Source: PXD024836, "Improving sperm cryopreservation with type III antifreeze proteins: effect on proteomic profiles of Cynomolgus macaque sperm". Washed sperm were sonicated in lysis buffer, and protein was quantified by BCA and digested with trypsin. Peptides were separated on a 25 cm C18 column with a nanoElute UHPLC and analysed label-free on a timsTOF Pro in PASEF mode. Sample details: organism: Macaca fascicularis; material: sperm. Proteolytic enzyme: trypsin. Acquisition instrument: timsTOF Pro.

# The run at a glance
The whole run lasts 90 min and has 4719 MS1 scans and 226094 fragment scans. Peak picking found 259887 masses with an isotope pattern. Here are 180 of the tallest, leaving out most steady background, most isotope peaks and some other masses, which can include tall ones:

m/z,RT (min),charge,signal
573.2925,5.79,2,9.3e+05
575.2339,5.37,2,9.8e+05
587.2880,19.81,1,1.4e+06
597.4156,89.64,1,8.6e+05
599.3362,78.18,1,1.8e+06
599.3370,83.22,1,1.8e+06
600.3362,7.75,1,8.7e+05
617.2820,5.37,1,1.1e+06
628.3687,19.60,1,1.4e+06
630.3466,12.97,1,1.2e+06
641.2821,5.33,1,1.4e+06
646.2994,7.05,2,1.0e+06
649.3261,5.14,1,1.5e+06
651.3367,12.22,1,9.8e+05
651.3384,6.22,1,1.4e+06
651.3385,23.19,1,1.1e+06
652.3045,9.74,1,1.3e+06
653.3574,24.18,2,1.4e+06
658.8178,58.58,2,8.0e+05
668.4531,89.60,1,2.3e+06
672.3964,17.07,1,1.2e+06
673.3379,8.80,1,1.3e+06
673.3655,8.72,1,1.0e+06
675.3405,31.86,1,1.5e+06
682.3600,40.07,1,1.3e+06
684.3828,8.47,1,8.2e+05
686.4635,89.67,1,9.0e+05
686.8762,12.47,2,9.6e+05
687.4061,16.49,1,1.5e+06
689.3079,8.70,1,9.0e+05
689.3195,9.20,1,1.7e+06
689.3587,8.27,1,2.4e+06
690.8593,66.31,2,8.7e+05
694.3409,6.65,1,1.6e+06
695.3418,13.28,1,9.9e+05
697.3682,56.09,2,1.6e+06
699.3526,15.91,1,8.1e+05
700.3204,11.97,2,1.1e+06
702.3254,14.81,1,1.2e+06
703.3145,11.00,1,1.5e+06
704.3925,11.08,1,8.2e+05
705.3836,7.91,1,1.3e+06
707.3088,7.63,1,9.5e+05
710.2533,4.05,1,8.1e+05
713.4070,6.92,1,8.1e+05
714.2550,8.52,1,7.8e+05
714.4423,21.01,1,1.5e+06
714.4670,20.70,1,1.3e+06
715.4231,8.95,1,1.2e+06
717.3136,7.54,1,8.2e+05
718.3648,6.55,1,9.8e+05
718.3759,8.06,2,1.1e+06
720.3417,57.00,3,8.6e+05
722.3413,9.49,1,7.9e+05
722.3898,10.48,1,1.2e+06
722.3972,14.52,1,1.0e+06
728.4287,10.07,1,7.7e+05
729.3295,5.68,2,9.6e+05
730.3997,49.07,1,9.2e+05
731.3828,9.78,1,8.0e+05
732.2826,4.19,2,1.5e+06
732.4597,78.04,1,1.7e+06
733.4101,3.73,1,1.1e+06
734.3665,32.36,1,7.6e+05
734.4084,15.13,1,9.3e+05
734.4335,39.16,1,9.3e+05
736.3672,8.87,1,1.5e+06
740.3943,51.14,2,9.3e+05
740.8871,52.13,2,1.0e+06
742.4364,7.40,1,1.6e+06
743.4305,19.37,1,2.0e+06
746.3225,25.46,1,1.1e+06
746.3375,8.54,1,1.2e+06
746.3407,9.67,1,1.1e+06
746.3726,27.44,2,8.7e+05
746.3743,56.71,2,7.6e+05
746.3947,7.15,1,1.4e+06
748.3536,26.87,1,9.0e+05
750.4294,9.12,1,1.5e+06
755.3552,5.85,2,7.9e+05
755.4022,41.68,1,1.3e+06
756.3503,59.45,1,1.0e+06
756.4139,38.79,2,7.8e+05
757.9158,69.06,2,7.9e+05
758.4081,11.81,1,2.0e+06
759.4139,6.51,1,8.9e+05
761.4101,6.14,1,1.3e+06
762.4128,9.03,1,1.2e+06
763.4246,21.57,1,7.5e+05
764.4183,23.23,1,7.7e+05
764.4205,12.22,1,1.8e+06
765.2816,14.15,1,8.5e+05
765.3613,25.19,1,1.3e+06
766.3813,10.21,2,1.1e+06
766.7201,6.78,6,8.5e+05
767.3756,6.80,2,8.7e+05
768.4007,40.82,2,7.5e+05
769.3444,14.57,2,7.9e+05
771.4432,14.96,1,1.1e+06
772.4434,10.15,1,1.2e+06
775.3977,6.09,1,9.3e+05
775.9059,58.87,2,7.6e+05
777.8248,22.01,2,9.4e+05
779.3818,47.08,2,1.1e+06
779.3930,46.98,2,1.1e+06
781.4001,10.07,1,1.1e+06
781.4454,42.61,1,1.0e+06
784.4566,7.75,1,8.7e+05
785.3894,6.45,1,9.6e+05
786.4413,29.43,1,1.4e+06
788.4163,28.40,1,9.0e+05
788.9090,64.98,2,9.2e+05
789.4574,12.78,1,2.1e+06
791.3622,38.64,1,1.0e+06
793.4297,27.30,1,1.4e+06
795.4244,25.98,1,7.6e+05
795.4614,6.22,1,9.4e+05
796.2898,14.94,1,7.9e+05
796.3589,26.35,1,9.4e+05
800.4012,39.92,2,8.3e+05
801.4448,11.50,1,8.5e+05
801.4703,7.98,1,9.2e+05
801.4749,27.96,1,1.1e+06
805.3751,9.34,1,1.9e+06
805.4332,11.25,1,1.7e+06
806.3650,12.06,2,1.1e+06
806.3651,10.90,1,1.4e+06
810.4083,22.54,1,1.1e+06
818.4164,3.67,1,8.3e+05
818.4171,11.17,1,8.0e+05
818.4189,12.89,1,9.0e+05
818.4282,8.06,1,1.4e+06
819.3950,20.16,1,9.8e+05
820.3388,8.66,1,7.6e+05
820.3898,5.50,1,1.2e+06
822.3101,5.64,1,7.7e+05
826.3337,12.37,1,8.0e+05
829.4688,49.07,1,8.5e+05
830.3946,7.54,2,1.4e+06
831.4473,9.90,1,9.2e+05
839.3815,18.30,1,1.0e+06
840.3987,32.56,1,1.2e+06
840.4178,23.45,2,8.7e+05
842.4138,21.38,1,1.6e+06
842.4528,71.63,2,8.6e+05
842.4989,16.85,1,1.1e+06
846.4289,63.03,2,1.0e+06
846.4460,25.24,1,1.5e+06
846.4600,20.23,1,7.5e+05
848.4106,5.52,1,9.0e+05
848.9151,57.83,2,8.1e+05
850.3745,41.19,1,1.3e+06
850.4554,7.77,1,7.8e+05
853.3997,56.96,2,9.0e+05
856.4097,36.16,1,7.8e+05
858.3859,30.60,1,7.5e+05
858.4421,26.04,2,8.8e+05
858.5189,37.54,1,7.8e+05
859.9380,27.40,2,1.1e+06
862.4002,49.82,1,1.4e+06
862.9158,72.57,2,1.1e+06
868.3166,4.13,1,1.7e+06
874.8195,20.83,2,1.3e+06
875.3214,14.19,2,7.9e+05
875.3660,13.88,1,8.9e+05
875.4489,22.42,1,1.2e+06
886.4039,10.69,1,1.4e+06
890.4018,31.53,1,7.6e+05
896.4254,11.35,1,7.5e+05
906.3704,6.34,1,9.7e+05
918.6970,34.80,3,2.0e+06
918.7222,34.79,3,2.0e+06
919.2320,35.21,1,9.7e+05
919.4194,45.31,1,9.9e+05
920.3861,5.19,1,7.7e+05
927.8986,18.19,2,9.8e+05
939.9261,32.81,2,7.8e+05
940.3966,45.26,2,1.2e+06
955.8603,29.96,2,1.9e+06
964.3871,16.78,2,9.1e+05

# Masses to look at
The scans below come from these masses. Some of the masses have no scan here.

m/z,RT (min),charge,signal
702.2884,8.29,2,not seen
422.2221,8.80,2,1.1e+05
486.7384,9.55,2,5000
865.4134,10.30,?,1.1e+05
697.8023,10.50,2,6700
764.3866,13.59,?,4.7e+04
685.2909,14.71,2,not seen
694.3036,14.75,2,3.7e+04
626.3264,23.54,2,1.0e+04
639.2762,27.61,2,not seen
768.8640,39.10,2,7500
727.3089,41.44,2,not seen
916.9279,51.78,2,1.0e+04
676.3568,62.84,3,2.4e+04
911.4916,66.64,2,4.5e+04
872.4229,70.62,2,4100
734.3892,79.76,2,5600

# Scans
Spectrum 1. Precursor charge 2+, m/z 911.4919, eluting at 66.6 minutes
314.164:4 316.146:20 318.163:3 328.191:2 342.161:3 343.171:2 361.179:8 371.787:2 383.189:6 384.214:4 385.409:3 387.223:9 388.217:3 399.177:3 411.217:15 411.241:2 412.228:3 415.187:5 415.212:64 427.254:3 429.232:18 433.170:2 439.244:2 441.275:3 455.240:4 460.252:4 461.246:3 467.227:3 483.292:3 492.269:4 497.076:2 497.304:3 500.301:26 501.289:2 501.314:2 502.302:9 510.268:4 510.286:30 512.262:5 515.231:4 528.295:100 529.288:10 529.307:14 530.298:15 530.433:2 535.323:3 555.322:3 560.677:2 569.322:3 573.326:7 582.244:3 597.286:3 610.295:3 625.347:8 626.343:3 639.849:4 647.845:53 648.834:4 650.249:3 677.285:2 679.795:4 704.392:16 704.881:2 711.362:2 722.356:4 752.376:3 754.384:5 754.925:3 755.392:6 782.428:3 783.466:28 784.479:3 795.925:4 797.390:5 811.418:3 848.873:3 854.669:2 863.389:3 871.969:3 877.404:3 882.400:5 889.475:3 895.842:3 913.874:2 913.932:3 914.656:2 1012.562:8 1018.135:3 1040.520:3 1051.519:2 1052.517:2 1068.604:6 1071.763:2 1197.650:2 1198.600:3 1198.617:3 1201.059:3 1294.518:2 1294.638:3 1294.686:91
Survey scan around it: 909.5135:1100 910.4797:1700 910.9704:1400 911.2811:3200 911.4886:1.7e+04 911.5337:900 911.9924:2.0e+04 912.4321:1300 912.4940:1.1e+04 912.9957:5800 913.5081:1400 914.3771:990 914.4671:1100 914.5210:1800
Labelled peaks: y3 +EGR 361.179 | y4 +V 460.252 | y5 +L 573.326 | y7 +PL 783.466 | y10 +GVE 1068.604 | y11 +E 1197.650 | y12 +P 1294.686 | y12²⁺ 647.845 | y13²⁺ +L 704.392 | b3 +TVD 316.146 | b4 +V 415.212 | b5 +L 528.295 | b6 +P 625.347 | b7 +E 754.384 | b8 +G 811.418 | y3-H2O 343.171 | y5-H2O 555.322 | b5-H2O 510.286 | a5 500.301 | int(PEGV) 383.189
Ranking:
* TVDVLPEGVEPLLVEGR, confident, 99%

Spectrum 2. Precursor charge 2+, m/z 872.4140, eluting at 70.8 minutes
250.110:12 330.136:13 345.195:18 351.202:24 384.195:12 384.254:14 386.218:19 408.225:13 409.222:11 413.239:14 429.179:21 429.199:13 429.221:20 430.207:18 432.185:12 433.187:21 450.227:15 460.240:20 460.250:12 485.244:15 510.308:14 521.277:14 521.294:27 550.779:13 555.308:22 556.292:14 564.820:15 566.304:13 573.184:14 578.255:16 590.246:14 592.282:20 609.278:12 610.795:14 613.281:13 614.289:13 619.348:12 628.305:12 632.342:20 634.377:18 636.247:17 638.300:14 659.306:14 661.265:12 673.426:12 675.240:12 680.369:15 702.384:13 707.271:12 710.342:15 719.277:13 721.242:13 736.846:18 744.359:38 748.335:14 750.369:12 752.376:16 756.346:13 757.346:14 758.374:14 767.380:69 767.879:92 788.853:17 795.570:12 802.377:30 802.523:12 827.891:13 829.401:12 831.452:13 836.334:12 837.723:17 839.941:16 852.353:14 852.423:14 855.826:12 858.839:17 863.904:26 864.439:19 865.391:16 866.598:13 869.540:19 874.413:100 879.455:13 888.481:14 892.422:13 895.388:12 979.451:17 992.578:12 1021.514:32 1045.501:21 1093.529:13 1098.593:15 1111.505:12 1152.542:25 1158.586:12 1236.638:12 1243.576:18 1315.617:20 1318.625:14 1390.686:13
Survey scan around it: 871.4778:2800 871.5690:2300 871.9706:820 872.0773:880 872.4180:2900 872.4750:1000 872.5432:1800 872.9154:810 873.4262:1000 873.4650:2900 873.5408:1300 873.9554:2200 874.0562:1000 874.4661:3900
Labelled peaks: y3 +FGK 351.202 | y4 +G 408.225 | y6 +IL 634.377 | y9 +EEE 1021.514 | y10 +M 1152.542 | y11 +Y 1315.617 | b3 +AWK(carb) 429.221 | b4 +Y 592.282 | b6 +ME 852.353 | y13-H2O²⁺ 827.891 | b10-H2O 1318.625 | p-NH3²⁺ 863.904
Ranking:
* AWK(carb)YMEEEILGFGK, unlikely, 35%

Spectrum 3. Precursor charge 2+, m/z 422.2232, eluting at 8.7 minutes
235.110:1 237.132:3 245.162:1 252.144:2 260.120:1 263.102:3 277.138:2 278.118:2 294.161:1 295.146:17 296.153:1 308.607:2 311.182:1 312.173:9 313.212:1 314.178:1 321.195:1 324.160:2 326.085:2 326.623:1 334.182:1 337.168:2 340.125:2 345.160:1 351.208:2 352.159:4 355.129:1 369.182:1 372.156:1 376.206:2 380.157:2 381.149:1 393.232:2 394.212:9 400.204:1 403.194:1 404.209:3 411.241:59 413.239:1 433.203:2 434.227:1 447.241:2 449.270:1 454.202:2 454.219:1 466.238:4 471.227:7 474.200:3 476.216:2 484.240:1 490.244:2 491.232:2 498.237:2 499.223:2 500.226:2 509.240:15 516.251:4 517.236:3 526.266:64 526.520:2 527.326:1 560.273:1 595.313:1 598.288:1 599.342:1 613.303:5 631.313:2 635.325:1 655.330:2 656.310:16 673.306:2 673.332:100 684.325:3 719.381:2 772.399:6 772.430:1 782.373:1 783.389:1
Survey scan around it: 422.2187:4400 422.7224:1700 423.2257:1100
Labelled peaks: y2 +HR 312.173 | y3 +V 411.241 | y4 +D 526.266 | y5 +F 673.332 | y5²⁺ 337.168 | y6 +V 772.399 | b4 433.203 | y2-H2O 294.161 | y2-NH3 295.146 | y3-H2O 393.232 | y3-NH3 394.212 | y4-NH3 509.240 | y5-NH3 656.310 | int(VH) 237.132 | int(DVH) 352.159 | int(FDVH) 499.223
Ranking:
* AVFDVHR, confident, 99%

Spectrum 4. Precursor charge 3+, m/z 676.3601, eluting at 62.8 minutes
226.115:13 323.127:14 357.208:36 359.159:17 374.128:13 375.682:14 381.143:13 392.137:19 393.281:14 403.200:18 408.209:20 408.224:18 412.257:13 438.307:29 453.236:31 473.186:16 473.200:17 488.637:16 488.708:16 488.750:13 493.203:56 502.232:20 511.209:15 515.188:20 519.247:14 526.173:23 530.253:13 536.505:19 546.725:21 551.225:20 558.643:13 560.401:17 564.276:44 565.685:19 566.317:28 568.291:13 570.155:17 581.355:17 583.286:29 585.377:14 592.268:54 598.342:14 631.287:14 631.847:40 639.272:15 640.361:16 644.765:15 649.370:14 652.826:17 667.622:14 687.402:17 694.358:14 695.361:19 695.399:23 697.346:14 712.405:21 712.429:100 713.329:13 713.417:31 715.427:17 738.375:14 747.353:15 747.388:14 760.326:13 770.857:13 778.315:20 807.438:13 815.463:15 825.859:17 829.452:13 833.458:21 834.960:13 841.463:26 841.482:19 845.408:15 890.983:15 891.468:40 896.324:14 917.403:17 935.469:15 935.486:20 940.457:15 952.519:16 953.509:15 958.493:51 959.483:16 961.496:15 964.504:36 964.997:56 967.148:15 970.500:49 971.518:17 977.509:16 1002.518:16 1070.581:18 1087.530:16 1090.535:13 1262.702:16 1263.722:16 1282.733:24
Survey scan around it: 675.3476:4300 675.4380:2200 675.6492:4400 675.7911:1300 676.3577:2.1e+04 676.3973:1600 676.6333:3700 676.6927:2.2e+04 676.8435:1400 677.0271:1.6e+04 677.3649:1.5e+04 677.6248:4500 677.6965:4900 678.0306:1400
Labelled peaks: y6 712.429 | y7 +E 841.482 | y8 +E 970.500 | y11²⁺ +PLV 640.361 | y14²⁺ +E(-h2o)FK 833.458 | y15²⁺ +D 890.983 | y16²⁺ +F 964.504 | b4 473.200 | b7 +FKP 845.408 | b8 +L 958.493 | y5-NH3 598.342 | y6-NH3 695.399 | y11-NH3 1262.702 | y11-NH3²⁺ 631.847 | y16²⁺ M+1 964.997
Ranking:
* VFDE(-h2o)FKPLVEEPQNLIK, likely, 75%
* VFD(-h2o)EFKPLVEEPQNLIK, unlikely, 10%
Localization is not certain.

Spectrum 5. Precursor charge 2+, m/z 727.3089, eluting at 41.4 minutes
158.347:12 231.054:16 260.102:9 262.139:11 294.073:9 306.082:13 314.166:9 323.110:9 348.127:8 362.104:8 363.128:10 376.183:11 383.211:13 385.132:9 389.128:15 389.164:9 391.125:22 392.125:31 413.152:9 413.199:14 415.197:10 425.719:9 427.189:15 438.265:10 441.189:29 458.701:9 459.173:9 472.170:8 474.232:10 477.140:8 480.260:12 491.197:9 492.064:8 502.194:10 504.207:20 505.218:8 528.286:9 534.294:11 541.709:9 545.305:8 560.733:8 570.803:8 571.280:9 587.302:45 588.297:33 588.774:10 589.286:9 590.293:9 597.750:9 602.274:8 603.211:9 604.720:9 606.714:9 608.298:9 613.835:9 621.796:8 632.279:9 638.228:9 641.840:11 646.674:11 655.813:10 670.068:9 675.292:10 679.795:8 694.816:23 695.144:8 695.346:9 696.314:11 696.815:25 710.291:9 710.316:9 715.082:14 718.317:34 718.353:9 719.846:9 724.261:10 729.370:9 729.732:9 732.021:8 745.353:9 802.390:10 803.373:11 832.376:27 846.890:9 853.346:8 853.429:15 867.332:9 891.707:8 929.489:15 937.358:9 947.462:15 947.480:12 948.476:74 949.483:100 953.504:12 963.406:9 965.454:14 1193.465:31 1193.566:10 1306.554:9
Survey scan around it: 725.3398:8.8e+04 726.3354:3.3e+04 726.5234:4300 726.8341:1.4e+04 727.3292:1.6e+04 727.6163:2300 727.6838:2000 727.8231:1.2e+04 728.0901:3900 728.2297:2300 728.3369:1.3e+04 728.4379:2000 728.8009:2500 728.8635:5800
Labelled peaks: y2 +DK 262.139 | y5 +PEV 587.302 | y6 +M 718.353 | y7 +N 832.376 | y8 +M 963.406 | y10 +DD 1193.465 | y11 +I 1306.554 | b3 +FID 376.183 | b7 867.332 | p-H2O²⁺ 718.317
Ranking:
* FIDDMNMPEVDK, likely, 80%

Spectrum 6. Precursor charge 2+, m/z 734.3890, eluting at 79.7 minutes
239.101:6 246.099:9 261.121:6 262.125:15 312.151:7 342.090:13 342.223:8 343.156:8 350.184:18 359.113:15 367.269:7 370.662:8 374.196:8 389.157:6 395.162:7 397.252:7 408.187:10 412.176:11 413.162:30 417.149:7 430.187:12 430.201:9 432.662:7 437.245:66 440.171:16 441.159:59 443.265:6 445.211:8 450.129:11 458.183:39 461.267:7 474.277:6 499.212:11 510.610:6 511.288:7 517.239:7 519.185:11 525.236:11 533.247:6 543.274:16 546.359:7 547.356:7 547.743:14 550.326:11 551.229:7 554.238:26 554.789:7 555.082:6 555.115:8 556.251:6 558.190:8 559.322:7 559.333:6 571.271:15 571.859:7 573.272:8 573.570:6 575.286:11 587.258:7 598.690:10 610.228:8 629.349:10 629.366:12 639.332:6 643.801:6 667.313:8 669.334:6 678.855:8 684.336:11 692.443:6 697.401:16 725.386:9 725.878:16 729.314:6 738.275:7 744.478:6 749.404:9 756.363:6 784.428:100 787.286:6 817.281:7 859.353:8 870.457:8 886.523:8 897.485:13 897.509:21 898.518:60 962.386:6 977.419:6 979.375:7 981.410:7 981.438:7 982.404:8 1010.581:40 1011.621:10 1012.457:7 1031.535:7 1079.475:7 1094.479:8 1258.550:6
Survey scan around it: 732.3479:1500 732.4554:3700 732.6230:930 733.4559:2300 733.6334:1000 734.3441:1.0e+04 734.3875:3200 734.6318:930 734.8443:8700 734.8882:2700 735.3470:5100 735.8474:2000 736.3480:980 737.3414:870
Labelled peaks: y4 437.245 | y5 +L 550.326 | y6 +F 697.401 | y7 +S 784.428 | y8 +I 897.509 | y9 +L 1010.581 | b3 +QDD 359.113 | b4 +V 458.183 | b5 +L 571.271 | b9 1031.535 | b3-NH3 342.090 | b4-H2O 440.171 | b4-NH3 441.159 | b5-NH3 554.238 | b6-NH3 667.313 | a4 430.187 | a5 543.274 | p-H2O²⁺ 725.386 | p-NH3²⁺ 725.878
Ranking:
* QDDVLISFLPLAH, confident, 99%

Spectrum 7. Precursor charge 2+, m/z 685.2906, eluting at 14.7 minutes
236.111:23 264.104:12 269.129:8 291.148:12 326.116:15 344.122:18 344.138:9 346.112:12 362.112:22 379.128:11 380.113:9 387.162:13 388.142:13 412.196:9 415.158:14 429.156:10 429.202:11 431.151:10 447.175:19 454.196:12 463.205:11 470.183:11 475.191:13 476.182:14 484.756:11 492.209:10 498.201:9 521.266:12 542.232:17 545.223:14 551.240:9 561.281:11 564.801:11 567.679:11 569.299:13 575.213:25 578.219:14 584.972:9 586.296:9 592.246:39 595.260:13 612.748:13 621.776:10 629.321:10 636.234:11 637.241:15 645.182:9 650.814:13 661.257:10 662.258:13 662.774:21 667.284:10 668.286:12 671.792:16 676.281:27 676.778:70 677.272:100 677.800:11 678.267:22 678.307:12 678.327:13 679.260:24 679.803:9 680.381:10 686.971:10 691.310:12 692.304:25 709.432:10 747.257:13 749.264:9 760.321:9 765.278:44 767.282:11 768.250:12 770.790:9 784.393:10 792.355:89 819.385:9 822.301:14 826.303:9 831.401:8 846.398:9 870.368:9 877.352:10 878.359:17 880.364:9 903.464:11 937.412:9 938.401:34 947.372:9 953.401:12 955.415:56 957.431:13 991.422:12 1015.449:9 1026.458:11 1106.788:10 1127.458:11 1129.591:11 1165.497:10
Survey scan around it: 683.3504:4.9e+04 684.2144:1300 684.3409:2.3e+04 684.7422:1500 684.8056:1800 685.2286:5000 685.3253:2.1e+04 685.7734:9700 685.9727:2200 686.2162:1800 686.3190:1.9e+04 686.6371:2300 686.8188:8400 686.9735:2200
Labelled peaks: y3 +C(cam)QR 463.205 | y4 +E 592.246 | y5 +V 691.310 | y6 +T 792.355 | y7 +Y 955.415 | y8 +A 1026.458 | b3 +(pyro)-ETM 344.122 | b4 +A 415.158 | b5 +Y 578.219 | b6 +T 679.260 | y4-NH3 575.213 | y7-H2O 937.412 | b3-H2O 326.116 | b6-H2O 661.257 | b7-H2O 760.321 | a4 387.162 | p-H2O²⁺ 676.281 | p-NH3²⁺ 676.778
Ranking:
* (pyro)-ETMAYTVEC(cam)QR, likely, 70%

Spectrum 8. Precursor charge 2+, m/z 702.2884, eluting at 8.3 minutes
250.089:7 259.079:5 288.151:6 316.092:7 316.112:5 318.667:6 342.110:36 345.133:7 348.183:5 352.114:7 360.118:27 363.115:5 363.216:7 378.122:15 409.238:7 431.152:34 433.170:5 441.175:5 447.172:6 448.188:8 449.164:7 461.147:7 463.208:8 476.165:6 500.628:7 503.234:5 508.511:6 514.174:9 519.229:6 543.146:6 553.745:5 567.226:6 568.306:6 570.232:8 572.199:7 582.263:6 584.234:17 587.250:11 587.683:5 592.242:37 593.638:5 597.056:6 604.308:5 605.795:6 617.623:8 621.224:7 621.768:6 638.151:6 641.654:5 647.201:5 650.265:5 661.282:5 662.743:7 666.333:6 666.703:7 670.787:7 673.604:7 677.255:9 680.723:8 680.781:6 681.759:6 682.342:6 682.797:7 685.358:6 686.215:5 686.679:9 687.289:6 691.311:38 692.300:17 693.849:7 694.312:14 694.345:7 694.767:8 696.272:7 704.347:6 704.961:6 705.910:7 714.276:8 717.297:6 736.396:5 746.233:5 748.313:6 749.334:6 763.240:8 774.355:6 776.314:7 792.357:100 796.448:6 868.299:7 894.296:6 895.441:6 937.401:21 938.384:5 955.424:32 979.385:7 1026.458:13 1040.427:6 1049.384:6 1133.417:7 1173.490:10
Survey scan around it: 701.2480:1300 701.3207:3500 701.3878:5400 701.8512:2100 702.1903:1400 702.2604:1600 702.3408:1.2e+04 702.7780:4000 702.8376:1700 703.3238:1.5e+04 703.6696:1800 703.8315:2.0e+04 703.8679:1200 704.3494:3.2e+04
Labelled peaks: y3 +C(cam)QR 463.208 | y4 +E 592.242 | y5 +V 691.311 | y6 +T 792.357 | y7 +Y 955.424 | y8 +A 1026.458 | y9 +M(ox) 1173.490 | y9²⁺ 587.250 | b4 449.164 | y6-H2O 774.355 | y7-H2O 937.401 | y7-NH3 938.384 | b3-H2O 360.118 | b4-H2O 431.152
Ranking:
* ETM(ox)AYTVEC(cam)QR, confident, 99%

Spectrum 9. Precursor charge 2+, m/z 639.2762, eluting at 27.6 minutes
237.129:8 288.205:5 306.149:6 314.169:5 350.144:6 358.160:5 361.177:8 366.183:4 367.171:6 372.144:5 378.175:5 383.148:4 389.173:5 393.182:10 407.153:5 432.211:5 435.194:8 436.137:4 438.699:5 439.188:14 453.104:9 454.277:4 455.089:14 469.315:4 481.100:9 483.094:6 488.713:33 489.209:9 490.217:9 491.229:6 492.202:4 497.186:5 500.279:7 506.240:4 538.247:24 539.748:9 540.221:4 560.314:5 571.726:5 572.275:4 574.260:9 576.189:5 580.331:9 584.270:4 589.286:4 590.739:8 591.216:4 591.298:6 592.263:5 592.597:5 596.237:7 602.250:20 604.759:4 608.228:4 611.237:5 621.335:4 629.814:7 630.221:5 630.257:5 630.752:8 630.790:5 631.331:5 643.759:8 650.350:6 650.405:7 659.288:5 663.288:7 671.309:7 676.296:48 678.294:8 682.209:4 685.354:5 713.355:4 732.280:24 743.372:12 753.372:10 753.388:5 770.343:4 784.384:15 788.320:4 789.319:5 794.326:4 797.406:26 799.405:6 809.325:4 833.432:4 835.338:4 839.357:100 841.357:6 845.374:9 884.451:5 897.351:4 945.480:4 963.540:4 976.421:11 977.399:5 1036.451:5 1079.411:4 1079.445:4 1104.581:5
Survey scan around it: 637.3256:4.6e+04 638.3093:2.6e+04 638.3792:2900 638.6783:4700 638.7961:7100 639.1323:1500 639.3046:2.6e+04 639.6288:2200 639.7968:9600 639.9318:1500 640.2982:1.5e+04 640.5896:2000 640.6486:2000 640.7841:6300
Labelled peaks: y3 +EGR 361.177 | y4 +E 490.217 | y5 +W 676.296 | y6 +Y 839.357 | y7 +H 976.421 | y7²⁺ 488.713 | y8²⁺ +V 538.247 | b4 439.188 | b5 +Y 602.250 | b6 +W 788.320 | p-H2O²⁺ 630.257 | p-NH3²⁺ 630.752 | int(YWEE) 608.228
Ranking:
* SDVHYWEEGR, confident, 99%

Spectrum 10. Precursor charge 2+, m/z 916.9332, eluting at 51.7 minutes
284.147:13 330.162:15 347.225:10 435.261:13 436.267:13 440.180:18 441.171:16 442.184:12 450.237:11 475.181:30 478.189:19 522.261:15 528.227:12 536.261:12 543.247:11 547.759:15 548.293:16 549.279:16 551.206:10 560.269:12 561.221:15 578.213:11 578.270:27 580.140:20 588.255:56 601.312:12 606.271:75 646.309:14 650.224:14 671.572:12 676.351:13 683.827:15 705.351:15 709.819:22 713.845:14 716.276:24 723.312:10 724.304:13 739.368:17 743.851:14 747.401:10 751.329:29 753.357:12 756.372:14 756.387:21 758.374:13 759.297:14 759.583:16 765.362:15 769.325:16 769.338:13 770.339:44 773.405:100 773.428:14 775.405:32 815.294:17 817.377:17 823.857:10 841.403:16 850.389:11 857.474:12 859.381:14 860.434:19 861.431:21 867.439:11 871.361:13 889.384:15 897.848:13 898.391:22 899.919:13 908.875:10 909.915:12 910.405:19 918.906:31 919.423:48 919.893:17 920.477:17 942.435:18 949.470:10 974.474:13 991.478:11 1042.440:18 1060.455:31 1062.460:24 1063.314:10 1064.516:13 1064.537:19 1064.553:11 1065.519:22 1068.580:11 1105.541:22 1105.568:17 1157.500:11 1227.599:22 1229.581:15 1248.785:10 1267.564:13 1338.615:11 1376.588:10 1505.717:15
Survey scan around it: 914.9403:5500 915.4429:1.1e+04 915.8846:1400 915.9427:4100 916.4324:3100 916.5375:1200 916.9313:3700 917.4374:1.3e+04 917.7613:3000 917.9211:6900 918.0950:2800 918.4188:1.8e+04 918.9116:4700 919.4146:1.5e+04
Labelled peaks: y3 +LSK 347.225 | y5 +NS 548.293 | y6 +Q 676.351 | y7 +P 773.405 | y8 +S 860.434 | y10 +FG 1064.537 | y11 +Y 1227.599 | b3 +SLE 330.162 | b5 +FE 606.271 | b6 +Y 769.338 | b9 +FGS 1060.455 | b10 +P 1157.500 | y7-NH3 756.387 | y9-H2O²⁺ 450.237 | y12-H2O 1338.615 | y13-NH3²⁺ 743.851 | b5-H2O 588.255 | b6-H2O 751.329 | b7-H2O 898.391 | b9-H2O 1042.440 | b11-H2O 1267.564 | int(FEY) 440.180 | y8 M+1 861.431
Ranking:
* SLEFEYFGSPQNSLSK, probable, 90%

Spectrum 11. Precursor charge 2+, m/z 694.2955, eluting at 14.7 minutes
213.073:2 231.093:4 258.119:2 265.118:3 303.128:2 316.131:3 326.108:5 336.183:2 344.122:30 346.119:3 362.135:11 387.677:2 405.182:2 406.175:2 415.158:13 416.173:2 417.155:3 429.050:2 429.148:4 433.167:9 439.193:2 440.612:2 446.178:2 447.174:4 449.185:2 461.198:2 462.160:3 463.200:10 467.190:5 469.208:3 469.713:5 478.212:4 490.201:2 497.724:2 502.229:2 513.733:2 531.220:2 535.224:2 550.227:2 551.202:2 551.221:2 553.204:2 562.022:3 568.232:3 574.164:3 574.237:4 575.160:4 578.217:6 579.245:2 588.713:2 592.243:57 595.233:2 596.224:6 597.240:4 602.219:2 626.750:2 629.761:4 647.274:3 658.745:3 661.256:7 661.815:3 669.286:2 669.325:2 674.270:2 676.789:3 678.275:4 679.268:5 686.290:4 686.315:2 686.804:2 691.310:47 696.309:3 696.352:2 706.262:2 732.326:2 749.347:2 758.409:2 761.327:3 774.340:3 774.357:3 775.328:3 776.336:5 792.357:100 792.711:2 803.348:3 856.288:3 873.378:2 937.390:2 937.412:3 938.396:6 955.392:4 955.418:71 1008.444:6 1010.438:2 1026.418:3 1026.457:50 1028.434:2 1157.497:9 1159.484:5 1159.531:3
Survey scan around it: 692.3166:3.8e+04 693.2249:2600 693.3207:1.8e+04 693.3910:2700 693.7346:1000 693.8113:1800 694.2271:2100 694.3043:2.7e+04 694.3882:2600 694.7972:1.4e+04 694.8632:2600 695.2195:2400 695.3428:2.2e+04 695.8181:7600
Relative to scan 8, the neutral mass is about 15.99 Da lighter. The peaks in common include scan 8's y3, y4, y5, y6, y7 and y8. Moved by the same mass, divided by the ion's charge: that scan's b4 to 433.167, y9 to 1157.497, y9²⁺ to 579.245.
Labelled peaks: y3 +C(cam)QR 463.200 | y4 +E 592.243 | y5 +V 691.310 | y6 +T 792.357 | y7 +Y 955.418 | y7²⁺ 478.212 | y8 +A 1026.457 | y8²⁺ 513.733 | y9 +M 1157.497 | y9²⁺ 579.245 | b2 +ET 231.093 | b3 +M 362.135 | b4 +A 433.167 | b5 +Y 596.224 | y3-NH3 446.178 | y4-H2O 574.237 | y6-H2O 774.357 | y6-NH3 775.328 | y6-H2O²⁺ 387.677 | y7-H2O 937.412 | y7-NH3 938.396 | y7-H2O²⁺ 469.208 | y8-H2O 1008.444 | b3-H2O 344.122 | b4-H2O 415.158 | b5-H2O 578.217 | b6-H2O 679.268 | int(YT) 265.118 | int(TMAY) 467.190
Ranking:
* ETMAYTVEC(cam)QR, confident, 99%

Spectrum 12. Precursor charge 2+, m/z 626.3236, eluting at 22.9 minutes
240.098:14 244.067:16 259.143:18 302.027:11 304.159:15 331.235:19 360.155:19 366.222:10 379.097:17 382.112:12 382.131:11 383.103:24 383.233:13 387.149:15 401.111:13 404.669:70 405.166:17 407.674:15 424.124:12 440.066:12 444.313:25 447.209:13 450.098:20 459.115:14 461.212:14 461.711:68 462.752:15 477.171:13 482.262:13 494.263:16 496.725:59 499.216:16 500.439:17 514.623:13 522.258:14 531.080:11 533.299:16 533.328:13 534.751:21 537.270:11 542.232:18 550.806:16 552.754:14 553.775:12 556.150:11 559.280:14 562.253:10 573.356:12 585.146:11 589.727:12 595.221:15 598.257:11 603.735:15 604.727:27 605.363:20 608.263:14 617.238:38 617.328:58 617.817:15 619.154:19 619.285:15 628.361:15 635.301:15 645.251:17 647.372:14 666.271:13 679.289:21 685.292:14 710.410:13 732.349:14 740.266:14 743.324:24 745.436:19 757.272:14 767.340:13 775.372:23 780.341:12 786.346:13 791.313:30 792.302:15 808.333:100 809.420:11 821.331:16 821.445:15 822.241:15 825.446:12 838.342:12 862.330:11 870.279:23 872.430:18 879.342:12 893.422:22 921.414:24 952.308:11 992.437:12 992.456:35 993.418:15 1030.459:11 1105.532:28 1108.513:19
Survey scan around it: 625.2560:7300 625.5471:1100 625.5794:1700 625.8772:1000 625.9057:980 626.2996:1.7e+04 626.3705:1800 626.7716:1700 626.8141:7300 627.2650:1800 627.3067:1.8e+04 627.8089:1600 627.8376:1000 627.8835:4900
Labelled peaks: y3 +AIK 331.235 | y4 +L 444.313 | y5 +E 573.356 | y6 +H 710.410 | b4 542.232 | b5 +H 679.289 | b6 +E 808.333 | b6²⁺ 404.669 | b7 +L 921.414 | b7²⁺ 461.212 | b8 +A 992.456 | b8²⁺ 496.725 | b9 +I 1105.532 | y7-H2O 821.445 | b6-NH3 791.313 | a6 780.341 | a7 893.422
Ranking:
* C(pyrocam)RLEHELAIK, likely, 65%

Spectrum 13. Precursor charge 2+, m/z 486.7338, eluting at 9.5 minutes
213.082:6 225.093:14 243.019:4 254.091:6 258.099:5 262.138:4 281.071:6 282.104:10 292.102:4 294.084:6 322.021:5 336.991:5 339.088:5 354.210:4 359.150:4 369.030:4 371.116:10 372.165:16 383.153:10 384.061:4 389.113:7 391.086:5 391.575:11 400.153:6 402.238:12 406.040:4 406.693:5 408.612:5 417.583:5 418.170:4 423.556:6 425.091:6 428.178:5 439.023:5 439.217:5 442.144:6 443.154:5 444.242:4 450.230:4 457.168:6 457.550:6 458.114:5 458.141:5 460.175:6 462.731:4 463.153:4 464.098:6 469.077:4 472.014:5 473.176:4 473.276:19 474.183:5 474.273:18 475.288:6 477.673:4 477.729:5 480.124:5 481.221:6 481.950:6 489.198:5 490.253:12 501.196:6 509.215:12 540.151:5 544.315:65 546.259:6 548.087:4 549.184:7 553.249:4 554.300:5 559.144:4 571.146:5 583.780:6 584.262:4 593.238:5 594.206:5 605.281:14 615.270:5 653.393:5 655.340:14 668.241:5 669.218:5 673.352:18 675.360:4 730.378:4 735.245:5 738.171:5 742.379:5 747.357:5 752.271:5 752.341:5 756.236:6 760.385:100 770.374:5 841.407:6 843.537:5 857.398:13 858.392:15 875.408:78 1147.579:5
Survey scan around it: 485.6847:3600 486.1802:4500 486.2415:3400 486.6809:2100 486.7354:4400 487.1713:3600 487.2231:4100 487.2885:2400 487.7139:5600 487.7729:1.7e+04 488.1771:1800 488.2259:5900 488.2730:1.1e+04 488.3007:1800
Labelled peaks: y3 +INR 402.238 | y4 +A 473.276 | y5 +A 544.315 | y6 +E 673.352 | y7 +S 760.385 | y8 +D 875.408 | b2 +PD 213.082 | y6-H2O 655.340 | y7-H2O 742.379 | y8-H2O 857.398 | b3-H2O 282.104 | p-H2O²⁺ 477.729 | int(SEAA) 359.150
Ranking:
* PDSEAAINR, confident, 99%

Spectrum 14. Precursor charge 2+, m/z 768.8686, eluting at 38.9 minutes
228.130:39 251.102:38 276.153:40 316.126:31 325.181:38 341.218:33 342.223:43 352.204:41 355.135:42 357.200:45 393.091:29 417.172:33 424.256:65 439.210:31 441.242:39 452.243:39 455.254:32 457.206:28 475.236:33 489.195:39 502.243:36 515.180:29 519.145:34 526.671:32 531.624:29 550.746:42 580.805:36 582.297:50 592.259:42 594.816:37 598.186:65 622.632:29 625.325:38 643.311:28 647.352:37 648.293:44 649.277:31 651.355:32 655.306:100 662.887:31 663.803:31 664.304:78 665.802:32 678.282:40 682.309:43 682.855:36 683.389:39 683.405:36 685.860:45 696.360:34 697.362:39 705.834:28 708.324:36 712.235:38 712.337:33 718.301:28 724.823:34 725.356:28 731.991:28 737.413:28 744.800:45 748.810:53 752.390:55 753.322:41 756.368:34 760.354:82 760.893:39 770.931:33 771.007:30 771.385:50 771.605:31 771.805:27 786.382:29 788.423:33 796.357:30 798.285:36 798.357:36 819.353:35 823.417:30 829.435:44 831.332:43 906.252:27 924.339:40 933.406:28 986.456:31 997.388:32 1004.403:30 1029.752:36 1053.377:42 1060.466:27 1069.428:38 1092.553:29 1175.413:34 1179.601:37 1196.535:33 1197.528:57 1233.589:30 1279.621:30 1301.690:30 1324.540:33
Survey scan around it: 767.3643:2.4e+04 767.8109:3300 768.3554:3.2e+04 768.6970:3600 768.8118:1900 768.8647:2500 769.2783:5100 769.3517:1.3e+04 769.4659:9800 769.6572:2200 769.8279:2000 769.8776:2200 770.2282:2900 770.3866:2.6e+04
Labelled peaks: -
Ranking: unknown

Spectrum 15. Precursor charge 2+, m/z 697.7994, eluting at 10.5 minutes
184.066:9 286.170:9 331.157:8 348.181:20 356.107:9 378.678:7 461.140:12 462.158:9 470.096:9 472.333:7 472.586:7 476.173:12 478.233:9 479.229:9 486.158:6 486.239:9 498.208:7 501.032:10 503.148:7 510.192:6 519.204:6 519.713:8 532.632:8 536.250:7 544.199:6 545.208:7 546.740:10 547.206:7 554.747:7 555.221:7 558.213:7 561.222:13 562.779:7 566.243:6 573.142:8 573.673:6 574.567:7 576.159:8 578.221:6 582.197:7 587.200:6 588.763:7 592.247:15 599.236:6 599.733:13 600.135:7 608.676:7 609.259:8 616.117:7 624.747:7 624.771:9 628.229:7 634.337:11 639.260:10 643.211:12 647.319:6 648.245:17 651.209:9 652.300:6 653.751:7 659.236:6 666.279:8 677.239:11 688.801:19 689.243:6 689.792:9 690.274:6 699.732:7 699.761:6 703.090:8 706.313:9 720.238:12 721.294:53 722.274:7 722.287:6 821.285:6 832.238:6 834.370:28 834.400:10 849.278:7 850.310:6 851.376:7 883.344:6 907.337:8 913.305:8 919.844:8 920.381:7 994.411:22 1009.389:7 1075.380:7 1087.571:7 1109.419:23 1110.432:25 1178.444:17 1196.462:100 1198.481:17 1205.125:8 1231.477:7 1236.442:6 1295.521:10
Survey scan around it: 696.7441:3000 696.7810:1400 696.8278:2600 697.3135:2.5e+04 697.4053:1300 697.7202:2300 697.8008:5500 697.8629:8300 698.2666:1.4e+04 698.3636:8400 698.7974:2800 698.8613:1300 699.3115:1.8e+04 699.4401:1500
Labelled peaks: y3 +SNK 348.181 | y5 +DE 592.247 | y6 +E 721.294 | y7 +L 834.370 | y8 +C(cam) 994.411 | y9 +D 1109.419 | y9²⁺ 555.221 | y10 +S 1196.462 | y11 +V 1295.521 | b3 +VVS 286.170 | b5 +DC(cam) 561.222 | y3-NH3 331.157 | y10-H2O 1178.444 | y11-H2O²⁺ 639.260 | b11-NH3 1231.477 | p-H2O²⁺ 688.801 | int(VSDC(cam)) 462.158 | int(SDC(cam)L) 476.173 | y9 M+1 1110.432
Ranking:
* VVSDC(cam)LEDESNK, confident, 99%

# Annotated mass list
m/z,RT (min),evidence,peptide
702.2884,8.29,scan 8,ETM(ox)AYTVEC(cam)QR
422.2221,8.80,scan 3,AVFDVHR
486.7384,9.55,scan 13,PDSEAAINR
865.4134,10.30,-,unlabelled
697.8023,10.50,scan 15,VVSDC(cam)LEDESNK
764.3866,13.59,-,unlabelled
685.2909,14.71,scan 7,(pyro)-ETMAYTVEC(cam)QR (uncertain)
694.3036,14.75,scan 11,ETMAYTVEC(cam)QR
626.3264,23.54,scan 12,C(pyrocam)RLEHELAIK (uncertain)
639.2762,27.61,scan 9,SDVHYWEEGR
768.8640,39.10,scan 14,unlabelled
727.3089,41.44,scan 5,FIDDMNMPEVDK (uncertain)
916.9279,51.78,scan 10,SLEFEYFGSPQNSLSK
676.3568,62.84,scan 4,VFDE(-h2o)FKPLVEEPQNLIK (site uncertain)
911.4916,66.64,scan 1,TVDVLPEGVEPLLVEGR
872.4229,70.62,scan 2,AWK(carb)YMEEEILGFGK (only a guess)
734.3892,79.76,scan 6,QDDVLISFLPLAH